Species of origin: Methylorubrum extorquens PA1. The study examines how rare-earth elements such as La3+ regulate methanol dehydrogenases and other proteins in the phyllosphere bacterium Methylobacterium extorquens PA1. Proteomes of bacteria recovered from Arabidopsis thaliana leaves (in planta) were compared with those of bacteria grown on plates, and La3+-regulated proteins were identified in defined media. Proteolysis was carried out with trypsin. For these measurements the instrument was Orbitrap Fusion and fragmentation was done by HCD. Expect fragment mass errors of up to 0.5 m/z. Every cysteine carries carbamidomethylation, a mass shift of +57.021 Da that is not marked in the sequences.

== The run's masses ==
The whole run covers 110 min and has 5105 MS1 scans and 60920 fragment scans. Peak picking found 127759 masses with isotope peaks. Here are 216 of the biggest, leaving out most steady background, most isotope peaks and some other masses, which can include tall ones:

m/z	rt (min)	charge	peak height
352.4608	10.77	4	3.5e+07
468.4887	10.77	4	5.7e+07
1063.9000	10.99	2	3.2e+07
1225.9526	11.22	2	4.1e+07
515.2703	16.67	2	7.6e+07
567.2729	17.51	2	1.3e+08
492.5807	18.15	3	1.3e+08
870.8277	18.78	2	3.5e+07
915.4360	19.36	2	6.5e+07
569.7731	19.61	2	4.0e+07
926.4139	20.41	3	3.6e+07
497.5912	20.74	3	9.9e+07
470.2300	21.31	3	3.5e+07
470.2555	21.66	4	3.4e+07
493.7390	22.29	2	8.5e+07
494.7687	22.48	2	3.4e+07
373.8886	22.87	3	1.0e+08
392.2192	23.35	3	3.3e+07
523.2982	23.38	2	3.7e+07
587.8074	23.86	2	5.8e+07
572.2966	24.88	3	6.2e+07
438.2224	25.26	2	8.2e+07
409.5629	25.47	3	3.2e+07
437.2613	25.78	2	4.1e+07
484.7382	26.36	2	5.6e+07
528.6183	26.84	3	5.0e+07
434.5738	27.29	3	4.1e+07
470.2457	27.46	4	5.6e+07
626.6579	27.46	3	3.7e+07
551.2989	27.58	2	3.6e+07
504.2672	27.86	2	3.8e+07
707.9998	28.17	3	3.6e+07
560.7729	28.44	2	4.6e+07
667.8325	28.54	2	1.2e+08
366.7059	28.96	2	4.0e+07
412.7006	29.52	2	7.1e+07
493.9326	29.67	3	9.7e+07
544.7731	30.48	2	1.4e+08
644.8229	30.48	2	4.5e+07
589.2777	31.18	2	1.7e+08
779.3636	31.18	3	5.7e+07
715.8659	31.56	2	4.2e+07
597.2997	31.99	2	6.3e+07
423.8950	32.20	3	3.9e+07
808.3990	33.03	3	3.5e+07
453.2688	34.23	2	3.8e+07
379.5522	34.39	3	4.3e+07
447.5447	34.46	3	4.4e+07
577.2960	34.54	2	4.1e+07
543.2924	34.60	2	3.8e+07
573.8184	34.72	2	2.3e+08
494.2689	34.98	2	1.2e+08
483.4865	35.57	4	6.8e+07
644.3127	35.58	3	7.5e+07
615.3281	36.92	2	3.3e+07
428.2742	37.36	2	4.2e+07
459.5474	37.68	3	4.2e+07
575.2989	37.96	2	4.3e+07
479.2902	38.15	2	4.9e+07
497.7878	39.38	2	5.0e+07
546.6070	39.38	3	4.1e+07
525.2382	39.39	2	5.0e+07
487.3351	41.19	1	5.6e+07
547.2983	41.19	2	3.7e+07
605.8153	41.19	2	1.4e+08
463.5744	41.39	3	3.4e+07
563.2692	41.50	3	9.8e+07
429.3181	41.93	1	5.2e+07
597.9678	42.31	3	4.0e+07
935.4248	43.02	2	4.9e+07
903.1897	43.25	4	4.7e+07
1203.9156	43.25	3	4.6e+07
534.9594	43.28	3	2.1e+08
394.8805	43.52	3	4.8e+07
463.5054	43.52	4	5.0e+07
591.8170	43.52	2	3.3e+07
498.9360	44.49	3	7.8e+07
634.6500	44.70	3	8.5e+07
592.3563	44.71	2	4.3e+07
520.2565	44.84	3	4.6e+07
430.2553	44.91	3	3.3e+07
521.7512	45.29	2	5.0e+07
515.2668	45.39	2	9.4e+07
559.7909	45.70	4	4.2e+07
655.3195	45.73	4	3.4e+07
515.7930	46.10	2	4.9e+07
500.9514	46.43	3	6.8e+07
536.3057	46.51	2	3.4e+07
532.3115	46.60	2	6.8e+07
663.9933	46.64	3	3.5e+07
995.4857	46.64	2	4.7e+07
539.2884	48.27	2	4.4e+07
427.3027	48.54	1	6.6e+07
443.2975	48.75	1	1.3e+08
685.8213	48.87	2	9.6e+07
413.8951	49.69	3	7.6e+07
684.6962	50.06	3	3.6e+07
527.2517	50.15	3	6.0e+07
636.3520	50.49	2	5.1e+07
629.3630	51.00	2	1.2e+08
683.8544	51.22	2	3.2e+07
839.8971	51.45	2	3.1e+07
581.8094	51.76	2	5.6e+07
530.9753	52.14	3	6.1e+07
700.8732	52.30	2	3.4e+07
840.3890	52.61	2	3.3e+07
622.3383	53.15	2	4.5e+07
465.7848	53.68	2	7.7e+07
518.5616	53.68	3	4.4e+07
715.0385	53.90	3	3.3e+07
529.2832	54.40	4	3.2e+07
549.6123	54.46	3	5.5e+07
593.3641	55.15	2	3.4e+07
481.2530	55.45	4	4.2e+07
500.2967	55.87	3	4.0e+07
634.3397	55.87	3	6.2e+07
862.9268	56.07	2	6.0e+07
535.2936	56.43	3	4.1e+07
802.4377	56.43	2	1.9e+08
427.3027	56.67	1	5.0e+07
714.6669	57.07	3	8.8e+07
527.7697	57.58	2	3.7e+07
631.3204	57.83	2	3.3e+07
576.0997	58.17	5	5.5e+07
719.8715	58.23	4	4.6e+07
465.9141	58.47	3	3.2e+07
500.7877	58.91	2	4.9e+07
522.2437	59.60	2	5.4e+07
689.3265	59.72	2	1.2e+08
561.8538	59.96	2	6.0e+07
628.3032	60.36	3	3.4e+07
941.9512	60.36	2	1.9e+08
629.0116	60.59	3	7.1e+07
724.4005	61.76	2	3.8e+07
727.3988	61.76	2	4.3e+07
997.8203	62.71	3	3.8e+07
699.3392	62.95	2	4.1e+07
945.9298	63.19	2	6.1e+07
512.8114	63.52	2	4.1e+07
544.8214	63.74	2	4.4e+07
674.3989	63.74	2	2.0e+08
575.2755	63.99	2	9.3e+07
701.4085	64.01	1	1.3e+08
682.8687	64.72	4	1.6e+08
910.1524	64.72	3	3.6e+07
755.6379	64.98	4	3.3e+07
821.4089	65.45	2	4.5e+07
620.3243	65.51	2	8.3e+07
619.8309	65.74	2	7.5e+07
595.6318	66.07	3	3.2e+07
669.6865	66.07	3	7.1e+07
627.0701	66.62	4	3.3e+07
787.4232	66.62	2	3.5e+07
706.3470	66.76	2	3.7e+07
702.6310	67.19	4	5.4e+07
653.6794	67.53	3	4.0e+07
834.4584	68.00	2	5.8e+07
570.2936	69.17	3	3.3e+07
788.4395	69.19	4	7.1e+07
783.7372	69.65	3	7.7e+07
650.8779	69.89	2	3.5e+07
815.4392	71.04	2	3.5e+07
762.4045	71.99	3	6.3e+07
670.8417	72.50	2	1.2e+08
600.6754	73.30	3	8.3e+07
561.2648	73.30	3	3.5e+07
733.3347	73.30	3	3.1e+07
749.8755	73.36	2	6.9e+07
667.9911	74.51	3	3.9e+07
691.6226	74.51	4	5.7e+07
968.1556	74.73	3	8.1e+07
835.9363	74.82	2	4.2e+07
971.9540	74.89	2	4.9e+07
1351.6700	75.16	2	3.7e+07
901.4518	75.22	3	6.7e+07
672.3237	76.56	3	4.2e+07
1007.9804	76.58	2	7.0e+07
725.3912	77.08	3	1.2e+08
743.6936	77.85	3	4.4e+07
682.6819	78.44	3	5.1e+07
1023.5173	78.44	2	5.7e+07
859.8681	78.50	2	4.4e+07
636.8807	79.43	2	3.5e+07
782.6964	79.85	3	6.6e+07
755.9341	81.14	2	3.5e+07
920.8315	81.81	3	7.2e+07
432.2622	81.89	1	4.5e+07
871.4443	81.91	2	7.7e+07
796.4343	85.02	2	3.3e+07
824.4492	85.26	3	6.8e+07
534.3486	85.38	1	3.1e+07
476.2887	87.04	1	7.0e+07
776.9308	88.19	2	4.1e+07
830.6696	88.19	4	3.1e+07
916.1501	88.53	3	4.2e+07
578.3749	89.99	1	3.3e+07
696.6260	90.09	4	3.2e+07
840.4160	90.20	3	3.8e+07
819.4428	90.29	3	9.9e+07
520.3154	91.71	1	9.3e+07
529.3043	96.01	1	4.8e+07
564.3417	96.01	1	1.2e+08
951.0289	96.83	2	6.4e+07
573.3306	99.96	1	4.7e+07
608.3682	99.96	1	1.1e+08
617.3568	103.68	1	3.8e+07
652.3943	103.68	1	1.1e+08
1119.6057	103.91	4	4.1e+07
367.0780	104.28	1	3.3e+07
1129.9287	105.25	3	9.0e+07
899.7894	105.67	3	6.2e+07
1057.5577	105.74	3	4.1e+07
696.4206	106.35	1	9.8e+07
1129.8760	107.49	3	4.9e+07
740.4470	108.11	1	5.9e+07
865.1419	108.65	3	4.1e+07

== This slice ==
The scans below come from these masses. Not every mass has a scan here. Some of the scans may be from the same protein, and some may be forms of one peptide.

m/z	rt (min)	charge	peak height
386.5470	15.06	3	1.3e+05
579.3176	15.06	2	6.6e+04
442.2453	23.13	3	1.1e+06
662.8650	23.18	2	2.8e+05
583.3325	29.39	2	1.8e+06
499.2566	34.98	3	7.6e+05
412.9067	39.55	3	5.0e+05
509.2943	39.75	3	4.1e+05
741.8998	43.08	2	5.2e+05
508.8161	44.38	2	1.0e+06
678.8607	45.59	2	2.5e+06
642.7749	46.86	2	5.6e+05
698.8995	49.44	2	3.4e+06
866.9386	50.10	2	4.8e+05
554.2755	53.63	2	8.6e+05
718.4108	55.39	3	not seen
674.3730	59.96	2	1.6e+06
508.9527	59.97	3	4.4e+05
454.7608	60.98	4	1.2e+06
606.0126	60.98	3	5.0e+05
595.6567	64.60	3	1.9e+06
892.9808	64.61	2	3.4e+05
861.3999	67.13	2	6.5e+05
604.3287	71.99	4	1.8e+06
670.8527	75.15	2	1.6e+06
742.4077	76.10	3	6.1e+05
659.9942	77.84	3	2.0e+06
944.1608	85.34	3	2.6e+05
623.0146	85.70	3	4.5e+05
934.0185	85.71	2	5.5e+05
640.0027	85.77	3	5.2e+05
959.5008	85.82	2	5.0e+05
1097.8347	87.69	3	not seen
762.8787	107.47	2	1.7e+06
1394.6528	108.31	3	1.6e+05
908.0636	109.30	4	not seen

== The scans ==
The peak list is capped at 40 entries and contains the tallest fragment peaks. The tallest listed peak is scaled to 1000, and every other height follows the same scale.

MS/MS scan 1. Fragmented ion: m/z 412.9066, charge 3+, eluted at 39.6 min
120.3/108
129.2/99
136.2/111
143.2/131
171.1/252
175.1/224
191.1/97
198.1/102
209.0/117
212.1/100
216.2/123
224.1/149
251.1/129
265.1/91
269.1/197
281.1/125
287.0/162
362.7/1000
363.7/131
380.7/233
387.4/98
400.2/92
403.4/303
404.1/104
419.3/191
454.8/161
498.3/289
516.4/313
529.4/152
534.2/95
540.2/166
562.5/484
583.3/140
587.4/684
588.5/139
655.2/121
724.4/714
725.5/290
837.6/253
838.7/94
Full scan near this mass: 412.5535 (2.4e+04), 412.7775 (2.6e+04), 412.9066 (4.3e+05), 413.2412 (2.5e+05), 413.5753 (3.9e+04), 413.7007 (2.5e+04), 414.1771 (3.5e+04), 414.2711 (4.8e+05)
Proposed peptide: IGASALHAELVR [50%] or LGASALHAELVR [50%]
From: Deoxyribose-phosphate aldolase (deoC, Q8VMV1, Methylorubrum extorquens)
Ions assigned for the leading candidate:
ion	m/z
a2	143.2
b2	171.1
y1	175.1
y6(2+)	362.7
y3	387.4
b5	400.2
y7(2+)	419.3
y8(2+)	454.8
y9(2+) or y4-H2O	498.3
y4	516.4
y11(2+)	562.5
y5	587.4
y5 13C	588.5
y6	724.4
y6 13C	725.5
y7	837.6
y7 13C	838.7

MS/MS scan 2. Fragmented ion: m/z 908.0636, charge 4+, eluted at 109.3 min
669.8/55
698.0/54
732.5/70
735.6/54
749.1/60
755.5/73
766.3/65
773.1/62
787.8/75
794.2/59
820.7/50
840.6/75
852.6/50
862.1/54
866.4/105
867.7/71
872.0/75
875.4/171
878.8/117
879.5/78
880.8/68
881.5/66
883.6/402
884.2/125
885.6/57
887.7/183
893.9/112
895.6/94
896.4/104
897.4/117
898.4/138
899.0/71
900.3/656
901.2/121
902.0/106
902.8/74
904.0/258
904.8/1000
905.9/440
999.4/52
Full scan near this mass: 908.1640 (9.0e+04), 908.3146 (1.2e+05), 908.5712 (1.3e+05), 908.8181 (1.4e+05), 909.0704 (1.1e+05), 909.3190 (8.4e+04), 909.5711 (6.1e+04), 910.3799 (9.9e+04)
Proposed peptide: not identified

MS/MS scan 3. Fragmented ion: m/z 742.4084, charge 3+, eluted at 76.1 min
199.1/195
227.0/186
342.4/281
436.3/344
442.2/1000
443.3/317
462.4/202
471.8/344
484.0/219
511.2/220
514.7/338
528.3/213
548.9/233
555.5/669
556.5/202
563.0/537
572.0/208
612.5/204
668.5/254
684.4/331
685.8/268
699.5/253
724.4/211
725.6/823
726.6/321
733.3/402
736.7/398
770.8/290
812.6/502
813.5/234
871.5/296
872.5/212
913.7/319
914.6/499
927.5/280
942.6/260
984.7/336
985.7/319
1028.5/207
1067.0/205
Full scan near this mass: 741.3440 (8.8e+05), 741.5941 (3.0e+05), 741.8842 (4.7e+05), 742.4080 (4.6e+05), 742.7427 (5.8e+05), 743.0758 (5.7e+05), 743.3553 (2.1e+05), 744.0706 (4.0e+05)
Proposed peptide: AMRGPGSDVALSVATSGLLPVAR [99%]
From: Uncharacterized protein (Mchl_4667, B7KQ48, Methylorubrum extorquens)
Ions assigned:
ion	m/z
b9(2+)	436.3
y4	442.2
y4 13C	443.3
b10(2+)	471.8
b11(2+)	528.3
y5	555.5
y5 13C	556.5
b12-H2O(2+)	563.0
b12(2+)	572.0
b13-H2O(2+)	612.5
y6	668.5
y7	725.6
y7 13C	726.6
precursor-H2O(3+)	736.7
y8	812.6
y8 13C	813.5
b9	871.5
b9 13C	872.5
y9	913.7
b10	942.6
y10	984.7

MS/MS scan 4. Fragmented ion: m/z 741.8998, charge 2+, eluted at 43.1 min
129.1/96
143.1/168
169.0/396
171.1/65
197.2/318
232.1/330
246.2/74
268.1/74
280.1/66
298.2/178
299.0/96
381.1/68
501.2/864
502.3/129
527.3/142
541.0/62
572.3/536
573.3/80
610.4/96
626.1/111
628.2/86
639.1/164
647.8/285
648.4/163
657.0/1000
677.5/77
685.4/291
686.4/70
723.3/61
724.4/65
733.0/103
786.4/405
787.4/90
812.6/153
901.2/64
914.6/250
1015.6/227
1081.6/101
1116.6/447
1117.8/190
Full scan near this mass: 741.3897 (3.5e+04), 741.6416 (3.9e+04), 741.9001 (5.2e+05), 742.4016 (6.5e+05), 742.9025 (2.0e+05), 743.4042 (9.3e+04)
Proposed peptide: AVPVTTQTLAPGDGR [99%]
From: Uncharacterized protein (Mchl_4667, B7KQ48, Methylorubrum extorquens)
Ions assigned:
ion	m/z
a2	143.1
b2	171.1
y2	232.1
b3	268.1
y5	501.2
y5 13C	502.3
y6	572.3
y6 13C	573.3
y13(2+)	657.0
y7	685.4
y7 13C	686.4
precursor-H2O(2+)	733.0
y8	786.4
y8 13C	787.4
y9	914.6
y10	1015.6
y11	1116.6
y11 13C	1117.8

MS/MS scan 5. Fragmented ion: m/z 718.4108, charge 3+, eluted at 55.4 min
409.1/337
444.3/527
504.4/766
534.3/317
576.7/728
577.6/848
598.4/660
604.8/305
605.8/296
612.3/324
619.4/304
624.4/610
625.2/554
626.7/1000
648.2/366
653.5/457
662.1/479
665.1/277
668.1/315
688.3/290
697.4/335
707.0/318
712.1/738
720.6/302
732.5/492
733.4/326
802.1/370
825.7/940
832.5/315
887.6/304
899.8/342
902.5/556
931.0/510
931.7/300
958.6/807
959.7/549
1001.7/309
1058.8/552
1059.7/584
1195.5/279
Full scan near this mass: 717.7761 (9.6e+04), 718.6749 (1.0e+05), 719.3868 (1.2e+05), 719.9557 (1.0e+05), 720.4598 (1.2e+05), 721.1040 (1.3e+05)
Proposed peptide: ARLPLPAPAAHGVAVLDAGGTAK [99%]
From: Uncharacterized protein (Mchl_4667, B7KQ48, Methylorubrum extorquens)
Ions assigned:
ion	m/z
b8(2+)	409.1
b9(2+)	444.3
y6	504.4
b12(2+)	576.7
y13(2+)	598.4
y7	619.4
b13(2+)	626.7
b14(2+)	662.1
y8	732.5
y18(2+)	802.1
b17(2+)	825.7
b9	887.6
y10	902.5
b10	958.6
b10 13C	959.7
y11	1001.7
y12	1058.8
y13	1195.5

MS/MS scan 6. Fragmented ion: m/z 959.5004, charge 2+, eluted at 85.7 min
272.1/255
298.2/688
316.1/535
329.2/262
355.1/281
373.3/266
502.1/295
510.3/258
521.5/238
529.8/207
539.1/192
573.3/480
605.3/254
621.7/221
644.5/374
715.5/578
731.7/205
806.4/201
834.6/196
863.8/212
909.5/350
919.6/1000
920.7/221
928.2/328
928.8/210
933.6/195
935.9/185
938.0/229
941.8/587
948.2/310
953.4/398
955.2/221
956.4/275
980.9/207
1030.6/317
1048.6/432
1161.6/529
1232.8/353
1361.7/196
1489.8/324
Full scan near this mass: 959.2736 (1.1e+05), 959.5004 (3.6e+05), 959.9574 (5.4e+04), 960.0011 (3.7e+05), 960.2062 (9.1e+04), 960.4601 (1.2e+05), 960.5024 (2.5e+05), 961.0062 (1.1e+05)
Proposed peptide: TTLIGAEAIEGFAAAETPR [99%]
From: Uncharacterized protein (Mchl_4667, B7KQ48, Methylorubrum extorquens)
Ions assigned:
ion	m/z
y2	272.1
b3-H2O	298.2
b3	316.1
y3	373.3
y4	502.1
y5	573.3
y6	644.5
y7	715.5
y9	919.6
y9 13C	920.7
y10	1048.6
y11	1161.6
y12	1232.8
y13	1361.7
y15	1489.8

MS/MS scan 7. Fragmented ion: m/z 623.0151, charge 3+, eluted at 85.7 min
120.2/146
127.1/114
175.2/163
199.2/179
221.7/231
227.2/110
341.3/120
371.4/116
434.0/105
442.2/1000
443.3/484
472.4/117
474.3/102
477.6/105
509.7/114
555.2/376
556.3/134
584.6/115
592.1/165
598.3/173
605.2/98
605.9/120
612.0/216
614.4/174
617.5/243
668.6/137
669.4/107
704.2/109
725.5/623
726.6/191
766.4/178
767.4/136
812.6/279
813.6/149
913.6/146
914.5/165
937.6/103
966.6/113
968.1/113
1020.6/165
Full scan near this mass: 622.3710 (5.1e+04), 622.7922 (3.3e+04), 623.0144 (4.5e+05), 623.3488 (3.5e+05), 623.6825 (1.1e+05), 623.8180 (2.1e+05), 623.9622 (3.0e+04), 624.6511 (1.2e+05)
Compared with scan 3, the neutral mass is about 358.18 Da lighter. Recurring here: that scan's y5, y6, y7, y8 and y9.
Proposed peptide: GPGSDVALSVATSGLLPVAR [90%]
From: Uncharacterized protein (Mchl_4667, B7KQ48, Methylorubrum extorquens)
Ions assigned:
ion	m/z
a2	127.1
y1	175.2
y4(2+)	221.7
y4 or b10(2+)	442.2
y5	555.2
y5 13C	556.3
y6	668.6
y7	725.5
y7 13C	726.6
b9-H2O	766.4
y8	812.6
y8 13C	813.6
y9	913.6

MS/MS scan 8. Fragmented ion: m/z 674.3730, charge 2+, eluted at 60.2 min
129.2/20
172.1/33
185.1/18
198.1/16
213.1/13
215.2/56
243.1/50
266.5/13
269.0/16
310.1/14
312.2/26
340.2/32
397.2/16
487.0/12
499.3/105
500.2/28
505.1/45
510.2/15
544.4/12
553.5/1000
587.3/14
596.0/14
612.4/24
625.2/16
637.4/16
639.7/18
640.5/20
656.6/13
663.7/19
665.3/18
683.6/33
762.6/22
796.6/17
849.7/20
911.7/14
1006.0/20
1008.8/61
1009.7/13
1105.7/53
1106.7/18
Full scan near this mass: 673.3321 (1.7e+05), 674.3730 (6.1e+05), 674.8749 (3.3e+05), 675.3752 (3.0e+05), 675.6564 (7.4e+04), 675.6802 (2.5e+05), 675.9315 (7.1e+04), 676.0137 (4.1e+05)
Proposed peptide: GGGAPPDLALPVAGR [99%]
From: Uncharacterized protein (Mchl_4667, B7KQ48, Methylorubrum extorquens)
Ions assigned:
ion	m/z
b3	172.1
b4	243.1
a5	312.2
b5	340.2
y5	499.3
y5 13C	500.2
y10(2+)	505.1
y11(2+)	553.5
y6	612.4
y7	683.6
b10	849.7
y10	1008.8
y10 13C	1009.7
y11	1105.7
y11 13C	1106.7

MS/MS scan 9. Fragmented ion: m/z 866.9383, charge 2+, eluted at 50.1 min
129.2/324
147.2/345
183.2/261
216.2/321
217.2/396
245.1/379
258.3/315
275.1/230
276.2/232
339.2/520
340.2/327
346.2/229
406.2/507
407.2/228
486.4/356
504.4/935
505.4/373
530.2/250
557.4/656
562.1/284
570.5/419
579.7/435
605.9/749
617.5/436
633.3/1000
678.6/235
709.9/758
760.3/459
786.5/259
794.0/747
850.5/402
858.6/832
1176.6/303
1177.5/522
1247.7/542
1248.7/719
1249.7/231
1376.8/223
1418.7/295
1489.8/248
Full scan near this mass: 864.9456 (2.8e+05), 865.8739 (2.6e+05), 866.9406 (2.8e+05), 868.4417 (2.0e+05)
Proposed peptide: FPLQAGEQGQTAVMQK [90%]
From: Protein-export membrane protein SecF (secF, A0A1S1PA29, Methylorubrum extorquens)
Ions assigned:
ion	m/z
y1-H2O	129.2
y1	147.2
a2	217.2
b2	245.1
y2	275.1
y3	406.2
b4	486.4
y4	505.4
b5	557.4
y11	1176.6
y12	1247.7

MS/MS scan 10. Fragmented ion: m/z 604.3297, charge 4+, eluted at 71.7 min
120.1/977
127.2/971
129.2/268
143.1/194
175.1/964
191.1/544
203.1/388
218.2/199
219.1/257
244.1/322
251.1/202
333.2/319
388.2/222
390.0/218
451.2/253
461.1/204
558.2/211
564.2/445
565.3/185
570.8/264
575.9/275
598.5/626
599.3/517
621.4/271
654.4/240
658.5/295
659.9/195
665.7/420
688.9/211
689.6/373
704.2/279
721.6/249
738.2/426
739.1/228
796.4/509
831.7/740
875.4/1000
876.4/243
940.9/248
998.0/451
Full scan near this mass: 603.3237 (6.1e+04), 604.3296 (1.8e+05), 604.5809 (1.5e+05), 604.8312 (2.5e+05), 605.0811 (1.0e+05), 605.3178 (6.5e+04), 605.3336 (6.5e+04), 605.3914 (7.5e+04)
Proposed peptide: AMFANMSAALIKHEQIVTTLPK [90%]
From: Large ribosomal subunit protein bL17 (rplQ, A9W4R4, Methylorubrum extorquens)
Ions assigned:
ion	m/z
immonium F	120.1
y1-H2O	129.2
a2	175.1
b2	203.1
y2	244.1
y6	658.5
y18(3+)	665.7
y12(2+)	704.2
y20(3+)	738.2
y14(2+)	796.4
y15(2+)	831.7
y16(2+)	875.4
y17(2+)	940.9
y18(2+)	998.0

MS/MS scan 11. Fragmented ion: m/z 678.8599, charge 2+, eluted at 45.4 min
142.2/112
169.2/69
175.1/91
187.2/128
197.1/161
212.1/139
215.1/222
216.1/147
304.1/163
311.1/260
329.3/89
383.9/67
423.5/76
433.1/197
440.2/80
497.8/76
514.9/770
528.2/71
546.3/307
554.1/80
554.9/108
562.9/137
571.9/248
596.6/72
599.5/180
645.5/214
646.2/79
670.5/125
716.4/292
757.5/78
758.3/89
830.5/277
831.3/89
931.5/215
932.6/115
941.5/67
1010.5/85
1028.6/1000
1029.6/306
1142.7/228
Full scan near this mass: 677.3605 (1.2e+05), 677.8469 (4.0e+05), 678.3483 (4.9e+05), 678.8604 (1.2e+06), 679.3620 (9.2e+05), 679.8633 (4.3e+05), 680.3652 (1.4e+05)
Proposed peptide: ITNPTNAVLEER [99%]
From: O-acetylhomoserine aminocarboxypropyltransferase (KEC54_14375, A0AAX3W9S2, Methylorubrum extorquens)
Ions assigned:
ion	m/z
y1	175.1
a2	187.2
b2-H2O	197.1
b2	215.1
y2	304.1
b3-H2O	311.1
b3	329.3
y3	433.1
y9(2+)	514.9
y4-H2O	528.2
y4	546.3
y10-H2O(2+)	562.9
y10(2+)	571.9
y5	645.5
y6	716.4
y7	830.5
y7 13C	831.3
y8	931.5
y8 13C	932.6
y9-H2O	1010.5
y9	1028.6
y9 13C	1029.6
y10	1142.7

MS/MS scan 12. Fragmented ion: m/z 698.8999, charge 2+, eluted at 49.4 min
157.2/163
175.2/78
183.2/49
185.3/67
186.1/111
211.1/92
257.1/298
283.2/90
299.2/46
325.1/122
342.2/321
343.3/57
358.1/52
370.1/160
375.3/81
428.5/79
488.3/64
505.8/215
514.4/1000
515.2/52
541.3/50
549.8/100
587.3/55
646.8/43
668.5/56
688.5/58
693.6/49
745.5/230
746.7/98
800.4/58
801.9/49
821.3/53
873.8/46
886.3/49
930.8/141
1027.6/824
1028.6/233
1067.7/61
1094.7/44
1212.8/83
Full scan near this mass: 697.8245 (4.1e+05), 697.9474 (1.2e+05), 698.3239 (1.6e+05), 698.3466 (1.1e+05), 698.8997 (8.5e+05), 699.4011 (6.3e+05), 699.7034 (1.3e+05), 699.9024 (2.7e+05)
Proposed peptide: ALGGAPGQGTVLTVR [99%]
From: Uncharacterized protein (Mchl_4667, B7KQ48, Methylorubrum extorquens)
Ions assigned:
ion	m/z
a2 or y1-H2O	157.2
y1	175.2
b2	185.3
b4	299.2
a5	342.2
b5	370.1
y3	375.3
y8-H2O(2+)	428.5
y4	488.3
y10(2+)	514.4
y11(2+)	549.8
y5	587.3
y6	688.5
y7	745.5
y7 13C	746.7
y9	930.8
y10	1027.6
y10 13C	1028.6
y13	1212.8

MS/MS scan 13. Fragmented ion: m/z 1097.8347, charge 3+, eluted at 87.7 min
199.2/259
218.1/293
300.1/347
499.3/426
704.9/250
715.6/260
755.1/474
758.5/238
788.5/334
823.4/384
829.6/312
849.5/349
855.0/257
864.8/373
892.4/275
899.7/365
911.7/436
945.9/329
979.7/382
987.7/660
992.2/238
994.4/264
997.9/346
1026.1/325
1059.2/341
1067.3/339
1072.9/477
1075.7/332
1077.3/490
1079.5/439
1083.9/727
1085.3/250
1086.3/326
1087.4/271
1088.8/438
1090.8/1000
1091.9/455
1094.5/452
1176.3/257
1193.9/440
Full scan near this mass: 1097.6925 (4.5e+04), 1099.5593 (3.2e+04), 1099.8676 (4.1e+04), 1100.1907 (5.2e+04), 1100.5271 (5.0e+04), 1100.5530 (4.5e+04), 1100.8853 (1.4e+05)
Proposed peptide: none found

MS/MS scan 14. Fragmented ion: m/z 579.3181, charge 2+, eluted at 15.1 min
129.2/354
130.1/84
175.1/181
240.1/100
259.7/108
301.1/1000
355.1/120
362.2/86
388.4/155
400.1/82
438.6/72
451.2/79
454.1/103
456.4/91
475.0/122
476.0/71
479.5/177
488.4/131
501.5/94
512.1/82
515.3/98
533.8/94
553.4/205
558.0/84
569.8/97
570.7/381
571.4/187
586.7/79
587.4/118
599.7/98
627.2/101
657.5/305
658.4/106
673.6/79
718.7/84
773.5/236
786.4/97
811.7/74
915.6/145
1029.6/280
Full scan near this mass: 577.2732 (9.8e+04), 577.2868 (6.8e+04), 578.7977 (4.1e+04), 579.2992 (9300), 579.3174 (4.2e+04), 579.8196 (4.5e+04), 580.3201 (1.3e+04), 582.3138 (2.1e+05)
Proposed peptide: AGQKADVAEIR [99%]
From: Protein-export membrane protein SecF (secF, A0A1S1PA29, Methylorubrum extorquens)
Ions assigned:
ion	m/z
b2	129.2
y1	175.1
b3-NH3	240.1
y8(2+)	451.2
b5	456.4
y4	488.4
y9(2+)	515.3
b6-H2O	553.4
precursor-H2O(2+)	570.7
y5	587.4
y7	773.5
y9	1029.6

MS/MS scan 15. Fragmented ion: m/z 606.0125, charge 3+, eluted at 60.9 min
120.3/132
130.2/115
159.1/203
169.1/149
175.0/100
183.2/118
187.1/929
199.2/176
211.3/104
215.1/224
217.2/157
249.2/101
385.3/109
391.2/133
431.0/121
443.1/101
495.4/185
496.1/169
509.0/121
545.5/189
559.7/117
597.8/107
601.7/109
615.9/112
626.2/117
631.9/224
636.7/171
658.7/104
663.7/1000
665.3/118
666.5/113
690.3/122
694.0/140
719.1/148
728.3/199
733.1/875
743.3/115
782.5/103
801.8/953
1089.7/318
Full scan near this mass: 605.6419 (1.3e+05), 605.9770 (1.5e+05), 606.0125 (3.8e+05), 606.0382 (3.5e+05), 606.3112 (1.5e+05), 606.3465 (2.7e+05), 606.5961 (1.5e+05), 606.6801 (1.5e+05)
Proposed peptide: TIFEPIAAGLKEVGKDK [60%]
From: Uncharacterized protein (TK0001_4725, A0A2N9AVP1, Methylorubrum extorquens), if the peptide is right
Ions assigned:
ion	m/z
immonium F	120.3
a2	187.1
b2	215.1
y13(2+)	663.7
y14-H2O(2+)	719.1
y14(2+)	728.3
y15(2+)	801.8

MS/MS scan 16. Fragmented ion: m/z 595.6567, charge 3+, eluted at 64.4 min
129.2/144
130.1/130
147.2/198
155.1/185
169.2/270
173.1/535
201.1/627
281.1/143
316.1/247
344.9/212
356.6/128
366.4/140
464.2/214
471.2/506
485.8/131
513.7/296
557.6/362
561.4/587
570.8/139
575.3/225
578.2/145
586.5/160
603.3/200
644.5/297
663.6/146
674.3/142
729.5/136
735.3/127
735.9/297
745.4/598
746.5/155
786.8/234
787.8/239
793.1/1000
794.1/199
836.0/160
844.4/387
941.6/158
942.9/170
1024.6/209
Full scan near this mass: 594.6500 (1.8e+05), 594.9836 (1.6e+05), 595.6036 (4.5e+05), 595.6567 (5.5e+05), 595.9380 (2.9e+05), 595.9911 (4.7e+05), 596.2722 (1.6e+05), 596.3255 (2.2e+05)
Proposed peptide: AEDGSRVEPVALPFAVK [99%]
From: Uncharacterized protein (Mchl_4667, B7KQ48, Methylorubrum extorquens)
Ions assigned:
ion	m/z
y1	147.2
a2	173.1
b2	201.1
y5(2+)	281.1
b3	316.1
y4	464.2
b9(2+) or y9(2+)	471.2
y5	561.4
y12(2+)	663.6
y6	674.3
y14(2+)	735.9
y7	745.4
y7 13C	746.5
y15(2+)	793.1
y8 or b8	844.4
y9	941.6

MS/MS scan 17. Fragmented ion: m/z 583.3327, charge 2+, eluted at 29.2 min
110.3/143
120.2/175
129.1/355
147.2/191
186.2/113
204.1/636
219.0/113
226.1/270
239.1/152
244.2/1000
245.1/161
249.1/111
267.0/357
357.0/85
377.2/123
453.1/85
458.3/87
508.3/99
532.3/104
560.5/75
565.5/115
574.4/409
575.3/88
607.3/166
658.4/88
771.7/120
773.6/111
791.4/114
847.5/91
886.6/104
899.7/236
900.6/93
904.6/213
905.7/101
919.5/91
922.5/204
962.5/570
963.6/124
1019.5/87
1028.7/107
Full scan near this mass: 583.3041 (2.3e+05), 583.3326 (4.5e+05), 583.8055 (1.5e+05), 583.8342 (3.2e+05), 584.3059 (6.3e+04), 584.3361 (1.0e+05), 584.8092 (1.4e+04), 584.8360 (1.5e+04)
Proposed peptide: HEQIVTTLPK [99%]
From: Large ribosomal subunit protein bL17 (rplQ, A9W4R4, Methylorubrum extorquens)
Ions assigned:
ion	m/z
y1-H2O	129.1
y1	147.2
y2-H2O	226.1
a2	239.1
y2	244.2
b2-H2O	249.1
b2	267.0
b3-H2O	377.2
y4	458.3
b4	508.3
precursor-H2O(2+)	574.4
b5	607.3
y6	658.4
y7	771.7
b7-H2O	791.4
y8	899.7
y8 13C	900.6
b8-H2O	904.6
b8-H2O 13C	905.7
b8	922.5
b9	1019.5
y9	1028.7

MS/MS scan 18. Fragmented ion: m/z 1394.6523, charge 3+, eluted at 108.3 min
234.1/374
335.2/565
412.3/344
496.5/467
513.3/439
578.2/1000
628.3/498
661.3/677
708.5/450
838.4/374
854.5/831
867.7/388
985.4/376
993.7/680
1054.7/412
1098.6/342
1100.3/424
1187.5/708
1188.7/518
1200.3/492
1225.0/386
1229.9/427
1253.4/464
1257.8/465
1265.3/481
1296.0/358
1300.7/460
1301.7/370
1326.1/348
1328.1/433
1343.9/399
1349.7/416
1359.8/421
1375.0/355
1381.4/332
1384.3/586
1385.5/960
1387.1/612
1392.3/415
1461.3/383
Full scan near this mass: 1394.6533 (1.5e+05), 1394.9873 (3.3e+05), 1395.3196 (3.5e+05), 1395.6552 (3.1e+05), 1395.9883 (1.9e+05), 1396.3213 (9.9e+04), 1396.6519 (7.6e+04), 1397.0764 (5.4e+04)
Proposed peptide: unassigned

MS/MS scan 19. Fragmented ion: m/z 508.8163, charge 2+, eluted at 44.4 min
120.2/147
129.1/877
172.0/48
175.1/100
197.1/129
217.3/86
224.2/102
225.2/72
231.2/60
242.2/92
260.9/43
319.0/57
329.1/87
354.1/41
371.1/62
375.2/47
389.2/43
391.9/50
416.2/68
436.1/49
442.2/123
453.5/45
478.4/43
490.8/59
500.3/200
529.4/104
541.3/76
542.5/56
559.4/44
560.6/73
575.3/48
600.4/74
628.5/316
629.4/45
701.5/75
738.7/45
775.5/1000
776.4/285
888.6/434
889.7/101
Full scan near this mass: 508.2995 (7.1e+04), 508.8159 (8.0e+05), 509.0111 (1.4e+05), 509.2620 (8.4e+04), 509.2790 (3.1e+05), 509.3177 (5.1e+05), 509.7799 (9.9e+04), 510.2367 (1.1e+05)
Proposed peptide: KLFSVLGPR [99%]
From: Large ribosomal subunit protein bL17 (rplQ, A9W4R4, Methylorubrum extorquens)
Ions assigned:
ion	m/z
immonium F	120.2
y1	175.1
b2-H2O	224.2
b2	242.2
y3	329.1
b3-H2O	371.1
b3	389.2
y4	442.2
y5	541.3
b5	575.3
y6	628.5
y6 13C	629.4
y7	775.5
y7 13C	776.4
y8	888.6
y8 13C	889.7

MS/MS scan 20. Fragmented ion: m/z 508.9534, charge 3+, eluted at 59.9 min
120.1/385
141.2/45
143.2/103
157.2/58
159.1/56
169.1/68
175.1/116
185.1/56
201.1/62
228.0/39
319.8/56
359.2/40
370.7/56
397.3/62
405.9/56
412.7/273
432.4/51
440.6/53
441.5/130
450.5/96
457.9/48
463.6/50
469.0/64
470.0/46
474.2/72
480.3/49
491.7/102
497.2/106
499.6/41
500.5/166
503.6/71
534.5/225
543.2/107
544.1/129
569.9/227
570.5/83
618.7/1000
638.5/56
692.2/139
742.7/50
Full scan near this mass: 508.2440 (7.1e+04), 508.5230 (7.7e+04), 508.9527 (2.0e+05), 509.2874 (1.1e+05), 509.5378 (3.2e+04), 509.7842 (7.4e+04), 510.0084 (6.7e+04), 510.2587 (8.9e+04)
Proposed peptide: AAFPAWAATPPLRR [99%]
From: methylmalonate-semialdehyde dehydrogenase (CoA acylating) (KEC54_07210, A0AAX3WID3, Methylorubrum extorquens)
Ions assigned:
ion	m/z
immonium F	120.1
b2	143.2
immonium W	159.1
y1	175.1
y5(2+)	319.8
y7(2+)	405.9
y11(3+)	412.7
y8(2+)	441.5
y9(2+)	534.5
y10(2+)	569.9
y11(2+)	618.7
y5	638.5
y12(2+)	692.2

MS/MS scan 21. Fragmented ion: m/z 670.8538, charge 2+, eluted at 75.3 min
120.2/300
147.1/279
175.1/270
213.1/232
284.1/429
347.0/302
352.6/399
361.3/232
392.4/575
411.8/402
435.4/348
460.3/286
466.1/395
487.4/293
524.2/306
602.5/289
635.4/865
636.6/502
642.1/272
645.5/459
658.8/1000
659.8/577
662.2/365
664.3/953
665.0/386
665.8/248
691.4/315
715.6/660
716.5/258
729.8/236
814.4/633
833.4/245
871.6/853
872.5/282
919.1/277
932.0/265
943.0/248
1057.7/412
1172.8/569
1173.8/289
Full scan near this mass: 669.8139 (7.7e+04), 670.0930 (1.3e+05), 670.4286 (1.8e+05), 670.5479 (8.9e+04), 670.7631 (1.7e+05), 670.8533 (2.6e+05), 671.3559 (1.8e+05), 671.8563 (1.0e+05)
Proposed peptide: APDGEGVLQLWR [99%]
From: Uncharacterized protein (Mchl_4667, B7KQ48, Methylorubrum extorquens)
Ions assigned:
ion	m/z
y1	175.1
b3	284.1
y2	361.3
y4	602.5
y11(2+)	635.4
precursor-H2O(2+)	662.2
y5	715.6
y5 13C	716.5
y6	814.4
y7	871.6
y7 13C	872.5
y9	1057.7
y10	1172.8
y10 13C	1173.8

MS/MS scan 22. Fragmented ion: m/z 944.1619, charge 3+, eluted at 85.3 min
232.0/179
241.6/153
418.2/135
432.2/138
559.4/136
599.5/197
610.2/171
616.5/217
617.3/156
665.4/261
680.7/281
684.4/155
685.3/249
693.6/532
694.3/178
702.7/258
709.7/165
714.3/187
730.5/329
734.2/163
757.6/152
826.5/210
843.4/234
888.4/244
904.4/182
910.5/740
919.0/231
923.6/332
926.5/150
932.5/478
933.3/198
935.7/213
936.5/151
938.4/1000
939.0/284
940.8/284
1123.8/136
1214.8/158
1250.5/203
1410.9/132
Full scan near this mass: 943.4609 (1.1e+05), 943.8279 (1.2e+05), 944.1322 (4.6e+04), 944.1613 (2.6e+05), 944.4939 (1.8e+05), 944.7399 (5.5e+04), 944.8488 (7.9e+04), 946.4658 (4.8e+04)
Proposed peptide: GIVFVAGHTFDTTGVLGLSNLNGQQAGR isolated at M+1 [75%]
From: Cytochrome b561 bacterial/Ni-hydrogenase domain-containing protein (BK022_26890, A0A1S1NQZ5, Methylorubrum extorquens), if the peptide is right
Ions assigned:
ion	m/z
y2	232.0
y5	559.4
y6	616.5
b14-H2O(2+)	693.6
b14(2+)	702.7
y14(2+)	714.3
y7	730.5
y8-NH3	826.5
y8	843.4
y12	1214.8

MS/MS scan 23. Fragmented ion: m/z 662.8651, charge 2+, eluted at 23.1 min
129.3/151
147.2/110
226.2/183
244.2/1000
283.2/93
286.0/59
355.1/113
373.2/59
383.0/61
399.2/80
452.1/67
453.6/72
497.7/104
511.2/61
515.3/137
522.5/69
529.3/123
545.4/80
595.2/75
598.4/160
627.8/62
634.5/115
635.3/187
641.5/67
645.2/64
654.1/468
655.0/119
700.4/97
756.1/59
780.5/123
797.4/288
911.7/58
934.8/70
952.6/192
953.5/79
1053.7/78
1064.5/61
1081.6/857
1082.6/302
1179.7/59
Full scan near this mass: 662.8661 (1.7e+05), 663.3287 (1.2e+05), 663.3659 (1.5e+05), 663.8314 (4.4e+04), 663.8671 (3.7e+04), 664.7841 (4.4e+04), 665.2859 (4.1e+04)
Proposed peptide: ERQPLGVTAEPK [99%]
From: a variant or close relative of Uncharacterized protein (Mchl_4667, B7KQ48, Methylorubrum extorquens)
Ions assigned:
ion	m/z
y1-H2O	129.3
y1	147.2
y2-H2O	226.2
y2	244.2
y3	373.2
y5	545.4
y11(2+)	598.4
precursor-H2O(2+)	654.1
b7	780.5
y8-NH3	797.4
y9	911.7
b9	952.6
b9 13C	953.5
a10	1053.7
b10-NH3	1064.5
b10	1081.6
b10 13C	1082.6

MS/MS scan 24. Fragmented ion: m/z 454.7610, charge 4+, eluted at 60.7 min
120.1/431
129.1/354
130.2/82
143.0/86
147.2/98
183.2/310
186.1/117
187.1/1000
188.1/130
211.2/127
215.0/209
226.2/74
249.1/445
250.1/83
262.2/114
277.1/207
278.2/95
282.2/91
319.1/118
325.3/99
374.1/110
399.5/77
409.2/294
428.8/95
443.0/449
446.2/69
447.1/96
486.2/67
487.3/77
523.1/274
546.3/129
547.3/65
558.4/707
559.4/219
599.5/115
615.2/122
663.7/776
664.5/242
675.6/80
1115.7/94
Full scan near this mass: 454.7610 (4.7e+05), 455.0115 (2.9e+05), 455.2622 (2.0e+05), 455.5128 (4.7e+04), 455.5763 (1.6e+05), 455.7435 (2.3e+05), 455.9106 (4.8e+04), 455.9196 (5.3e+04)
Proposed peptide: TIFEPIAAGLKEVGKDK [99%]
From: Uncharacterized protein (TK0001_4725, A0A2N9AVP1, Methylorubrum extorquens)
Ions assigned:
ion	m/z
immonium F	120.1
y1-H2O	129.1
y1	147.2
a2	187.1
b2	215.0
y2	262.2
y9(3+)	325.3
y13(3+)	443.0
y4	447.1
y9(2+)	487.3
y10(2+)	523.1
y5	546.3
y11(2+)	558.4
y12(2+)	615.2
y13(2+)	663.7
y6	675.6
y11	1115.7

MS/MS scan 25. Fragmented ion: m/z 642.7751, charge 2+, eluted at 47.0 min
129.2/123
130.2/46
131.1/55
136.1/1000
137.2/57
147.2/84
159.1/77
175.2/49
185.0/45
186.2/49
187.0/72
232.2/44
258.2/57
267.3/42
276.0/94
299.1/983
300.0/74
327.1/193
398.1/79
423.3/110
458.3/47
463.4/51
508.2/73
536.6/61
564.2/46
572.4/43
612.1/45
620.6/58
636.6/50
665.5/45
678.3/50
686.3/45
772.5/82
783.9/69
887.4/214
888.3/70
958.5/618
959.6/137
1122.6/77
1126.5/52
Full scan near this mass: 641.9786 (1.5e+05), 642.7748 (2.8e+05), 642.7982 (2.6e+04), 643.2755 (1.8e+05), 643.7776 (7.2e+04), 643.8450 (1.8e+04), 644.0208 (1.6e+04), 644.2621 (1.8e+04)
Proposed peptide: YYADEGYFEK [99%]
From: Uncharacterized protein (TK0001_4725, A0A2N9AVP1, Methylorubrum extorquens)
Ions assigned:
ion	m/z
y1-H2O	129.2
y1	147.2
y2-H2O	258.2
y2	276.0
a2	299.1
b2	327.1
b3	398.1
y3	423.3
y6	772.5
y7	887.4
y7 13C	888.3
y8	958.5
y8 13C	959.6

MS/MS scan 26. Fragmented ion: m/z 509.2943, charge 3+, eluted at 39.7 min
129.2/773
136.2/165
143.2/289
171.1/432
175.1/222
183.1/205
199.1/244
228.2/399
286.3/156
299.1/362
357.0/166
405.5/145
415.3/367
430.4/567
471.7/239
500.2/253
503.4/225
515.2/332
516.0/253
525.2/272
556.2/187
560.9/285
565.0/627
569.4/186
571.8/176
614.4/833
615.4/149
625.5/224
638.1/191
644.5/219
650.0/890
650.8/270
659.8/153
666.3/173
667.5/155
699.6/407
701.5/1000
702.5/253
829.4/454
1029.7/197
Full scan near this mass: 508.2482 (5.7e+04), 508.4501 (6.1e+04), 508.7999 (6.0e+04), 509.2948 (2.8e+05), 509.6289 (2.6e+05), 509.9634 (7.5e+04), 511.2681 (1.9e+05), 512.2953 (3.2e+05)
Proposed peptide: GAVAVVSLKGGSPVER [99%]
From: Uncharacterized protein (Mchl_4667, B7KQ48, Methylorubrum extorquens)
Ions assigned:
ion	m/z
b2	129.2
y1	175.1
b3	228.2
b4	299.1
y8(2+)	415.3
y9(2+)	471.7
y4	500.2
precursor-H2O(3+)	503.4
y10(2+)	515.2
y11(2+)	565.0
y5-H2O	569.4
y12(2+)	614.4
y13(2+)	650.0
b15-H2O(2+)	667.5
y14(2+)	699.6
y7	701.5
y7 13C	702.5
y8	829.4
y10	1029.7

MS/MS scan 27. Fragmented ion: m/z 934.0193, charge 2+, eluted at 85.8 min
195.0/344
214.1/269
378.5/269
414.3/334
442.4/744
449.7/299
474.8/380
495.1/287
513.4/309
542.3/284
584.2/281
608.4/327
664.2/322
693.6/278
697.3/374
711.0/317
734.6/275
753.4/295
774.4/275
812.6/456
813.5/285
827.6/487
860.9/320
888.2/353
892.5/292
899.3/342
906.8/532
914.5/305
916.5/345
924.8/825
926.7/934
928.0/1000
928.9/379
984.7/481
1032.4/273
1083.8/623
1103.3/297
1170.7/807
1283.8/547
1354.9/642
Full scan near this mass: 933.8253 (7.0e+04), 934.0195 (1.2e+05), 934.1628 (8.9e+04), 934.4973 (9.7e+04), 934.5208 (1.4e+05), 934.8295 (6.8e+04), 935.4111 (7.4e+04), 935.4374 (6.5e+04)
Relative to scan 3, this peptide measures about 358.18 Da lighter. The peaks in common include that scan's y4, y8 and y10. Shifted by that mass: scan 3's b9 to 513.4 (b6 here), b10 to 584.2 (b7 here).
Proposed peptide: GPGSDVALSVATSGLLPVAR [90%]
From: Uncharacterized protein (Mchl_4667, B7KQ48, Methylorubrum extorquens)
Ions assigned:
ion	m/z
b5	414.3
y4	442.4
b6	513.4
y11(2+)	542.3
b7	584.2
b8	697.3
y8	812.6
y8 13C	813.5
precursor-H2O(2+)	924.8
y10	984.7
y11	1083.8
y12	1170.7
y13	1283.8
y14	1354.9

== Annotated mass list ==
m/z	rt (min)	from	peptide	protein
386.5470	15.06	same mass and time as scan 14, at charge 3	AGQKADVAEIR	secF
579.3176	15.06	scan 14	AGQKADVAEIR	secF
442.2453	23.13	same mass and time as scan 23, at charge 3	ERQPLGVTAEPK	a variant or close relative of Uncharacterized protein (B7KQ48)
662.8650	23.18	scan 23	ERQPLGVTAEPK	a variant or close relative of Uncharacterized protein (B7KQ48)
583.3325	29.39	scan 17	HEQIVTTLPK	rplQ
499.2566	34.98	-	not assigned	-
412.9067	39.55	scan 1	IGASALHAELVR (I or L uncertain)	deoC
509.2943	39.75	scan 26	GAVAVVSLKGGSPVER	Uncharacterized protein (B7KQ48)
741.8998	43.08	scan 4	AVPVTTQTLAPGDGR	Uncharacterized protein (B7KQ48)
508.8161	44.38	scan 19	KLFSVLGPR	rplQ
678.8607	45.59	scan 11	ITNPTNAVLEER	O-acetylhomoserine aminocarboxypropyltransferase (A0AAX3W9S2)
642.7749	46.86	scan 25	YYADEGYFEK	Uncharacterized protein (A0A2N9AVP1)
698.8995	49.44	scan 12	ALGGAPGQGTVLTVR	Uncharacterized protein (B7KQ48)
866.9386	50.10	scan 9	FPLQAGEQGQTAVMQK	secF
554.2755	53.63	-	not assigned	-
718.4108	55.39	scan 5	ARLPLPAPAAHGVAVLDAGGTAK	Uncharacterized protein (B7KQ48)
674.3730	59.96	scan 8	GGGAPPDLALPVAGR	Uncharacterized protein (B7KQ48)
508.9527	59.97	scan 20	AAFPAWAATPPLRR	methylmalonate-semialdehyde dehydrogenase (CoA acylating) (A0AAX3WID3)
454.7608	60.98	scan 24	TIFEPIAAGLKEVGKDK	Uncharacterized protein (A0A2N9AVP1)
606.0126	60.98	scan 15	TIFEPIAAGLKEVGKDK (uncertain)	Uncharacterized protein (A0A2N9AVP1), if the peptide is right
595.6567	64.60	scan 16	AEDGSRVEPVALPFAVK	Uncharacterized protein (B7KQ48)
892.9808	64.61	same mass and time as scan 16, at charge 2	AEDGSRVEPVALPFAVK	Uncharacterized protein (B7KQ48)
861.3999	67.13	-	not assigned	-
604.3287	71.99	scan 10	AMFANMSAALIKHEQIVTTLPK	rplQ
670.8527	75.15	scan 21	APDGEGVLQLWR	Uncharacterized protein (B7KQ48)
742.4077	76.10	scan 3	AMRGPGSDVALSVATSGLLPVAR	Uncharacterized protein (B7KQ48)
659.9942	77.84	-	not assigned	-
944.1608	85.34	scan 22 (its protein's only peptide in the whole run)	GIVFVAGHTFDTTGVLGLSNLNGQQAGR isolated at M+1 (uncertain)	Cytochrome b561 bacterial/Ni-hydrogenase domain-containing protein (A0A1S1NQZ5), if the peptide is right (rests on one peptide)
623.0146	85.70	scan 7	GPGSDVALSVATSGLLPVAR	Uncharacterized protein (B7KQ48)
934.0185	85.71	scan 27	GPGSDVALSVATSGLLPVAR	Uncharacterized protein (B7KQ48)
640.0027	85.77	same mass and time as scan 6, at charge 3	TTLIGAEAIEGFAAAETPR	Uncharacterized protein (B7KQ48)
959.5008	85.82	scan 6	TTLIGAEAIEGFAAAETPR	Uncharacterized protein (B7KQ48)
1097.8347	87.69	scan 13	not assigned	-
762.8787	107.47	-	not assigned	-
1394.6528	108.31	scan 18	not assigned	-
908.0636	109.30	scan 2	not assigned	-

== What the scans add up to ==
- Scans 3, 4, 5, 6, 7, 8, 12, 16, 21, 23, 26 and 27: 11 peptides of Uncharacterized protein (Mchl_4667, B7KQ48, Methylorubrum extorquens) or of its close relatives.
- Scans 9 and 14: 2 peptides of Protein-export membrane protein SecF (secF, A0A1S1PA29, Methylorubrum extorquens). These scans cover residues 60-70 and 96-111 of its 314 residues.
- Scans 10, 17 and 19: 3 peptides of Large ribosomal subunit protein bL17 (rplQ, A9W4R4, Methylorubrum extorquens). These scans cover residues 19-40 and 78-86 of its 138 residues.
- Scans 24 and 25: 2 peptides of Uncharacterized protein (TK0001_4725, A0A2N9AVP1, Methylorubrum extorquens). These scans cover residues 74-100 of its 166 residues. Scan 15 may belong here too.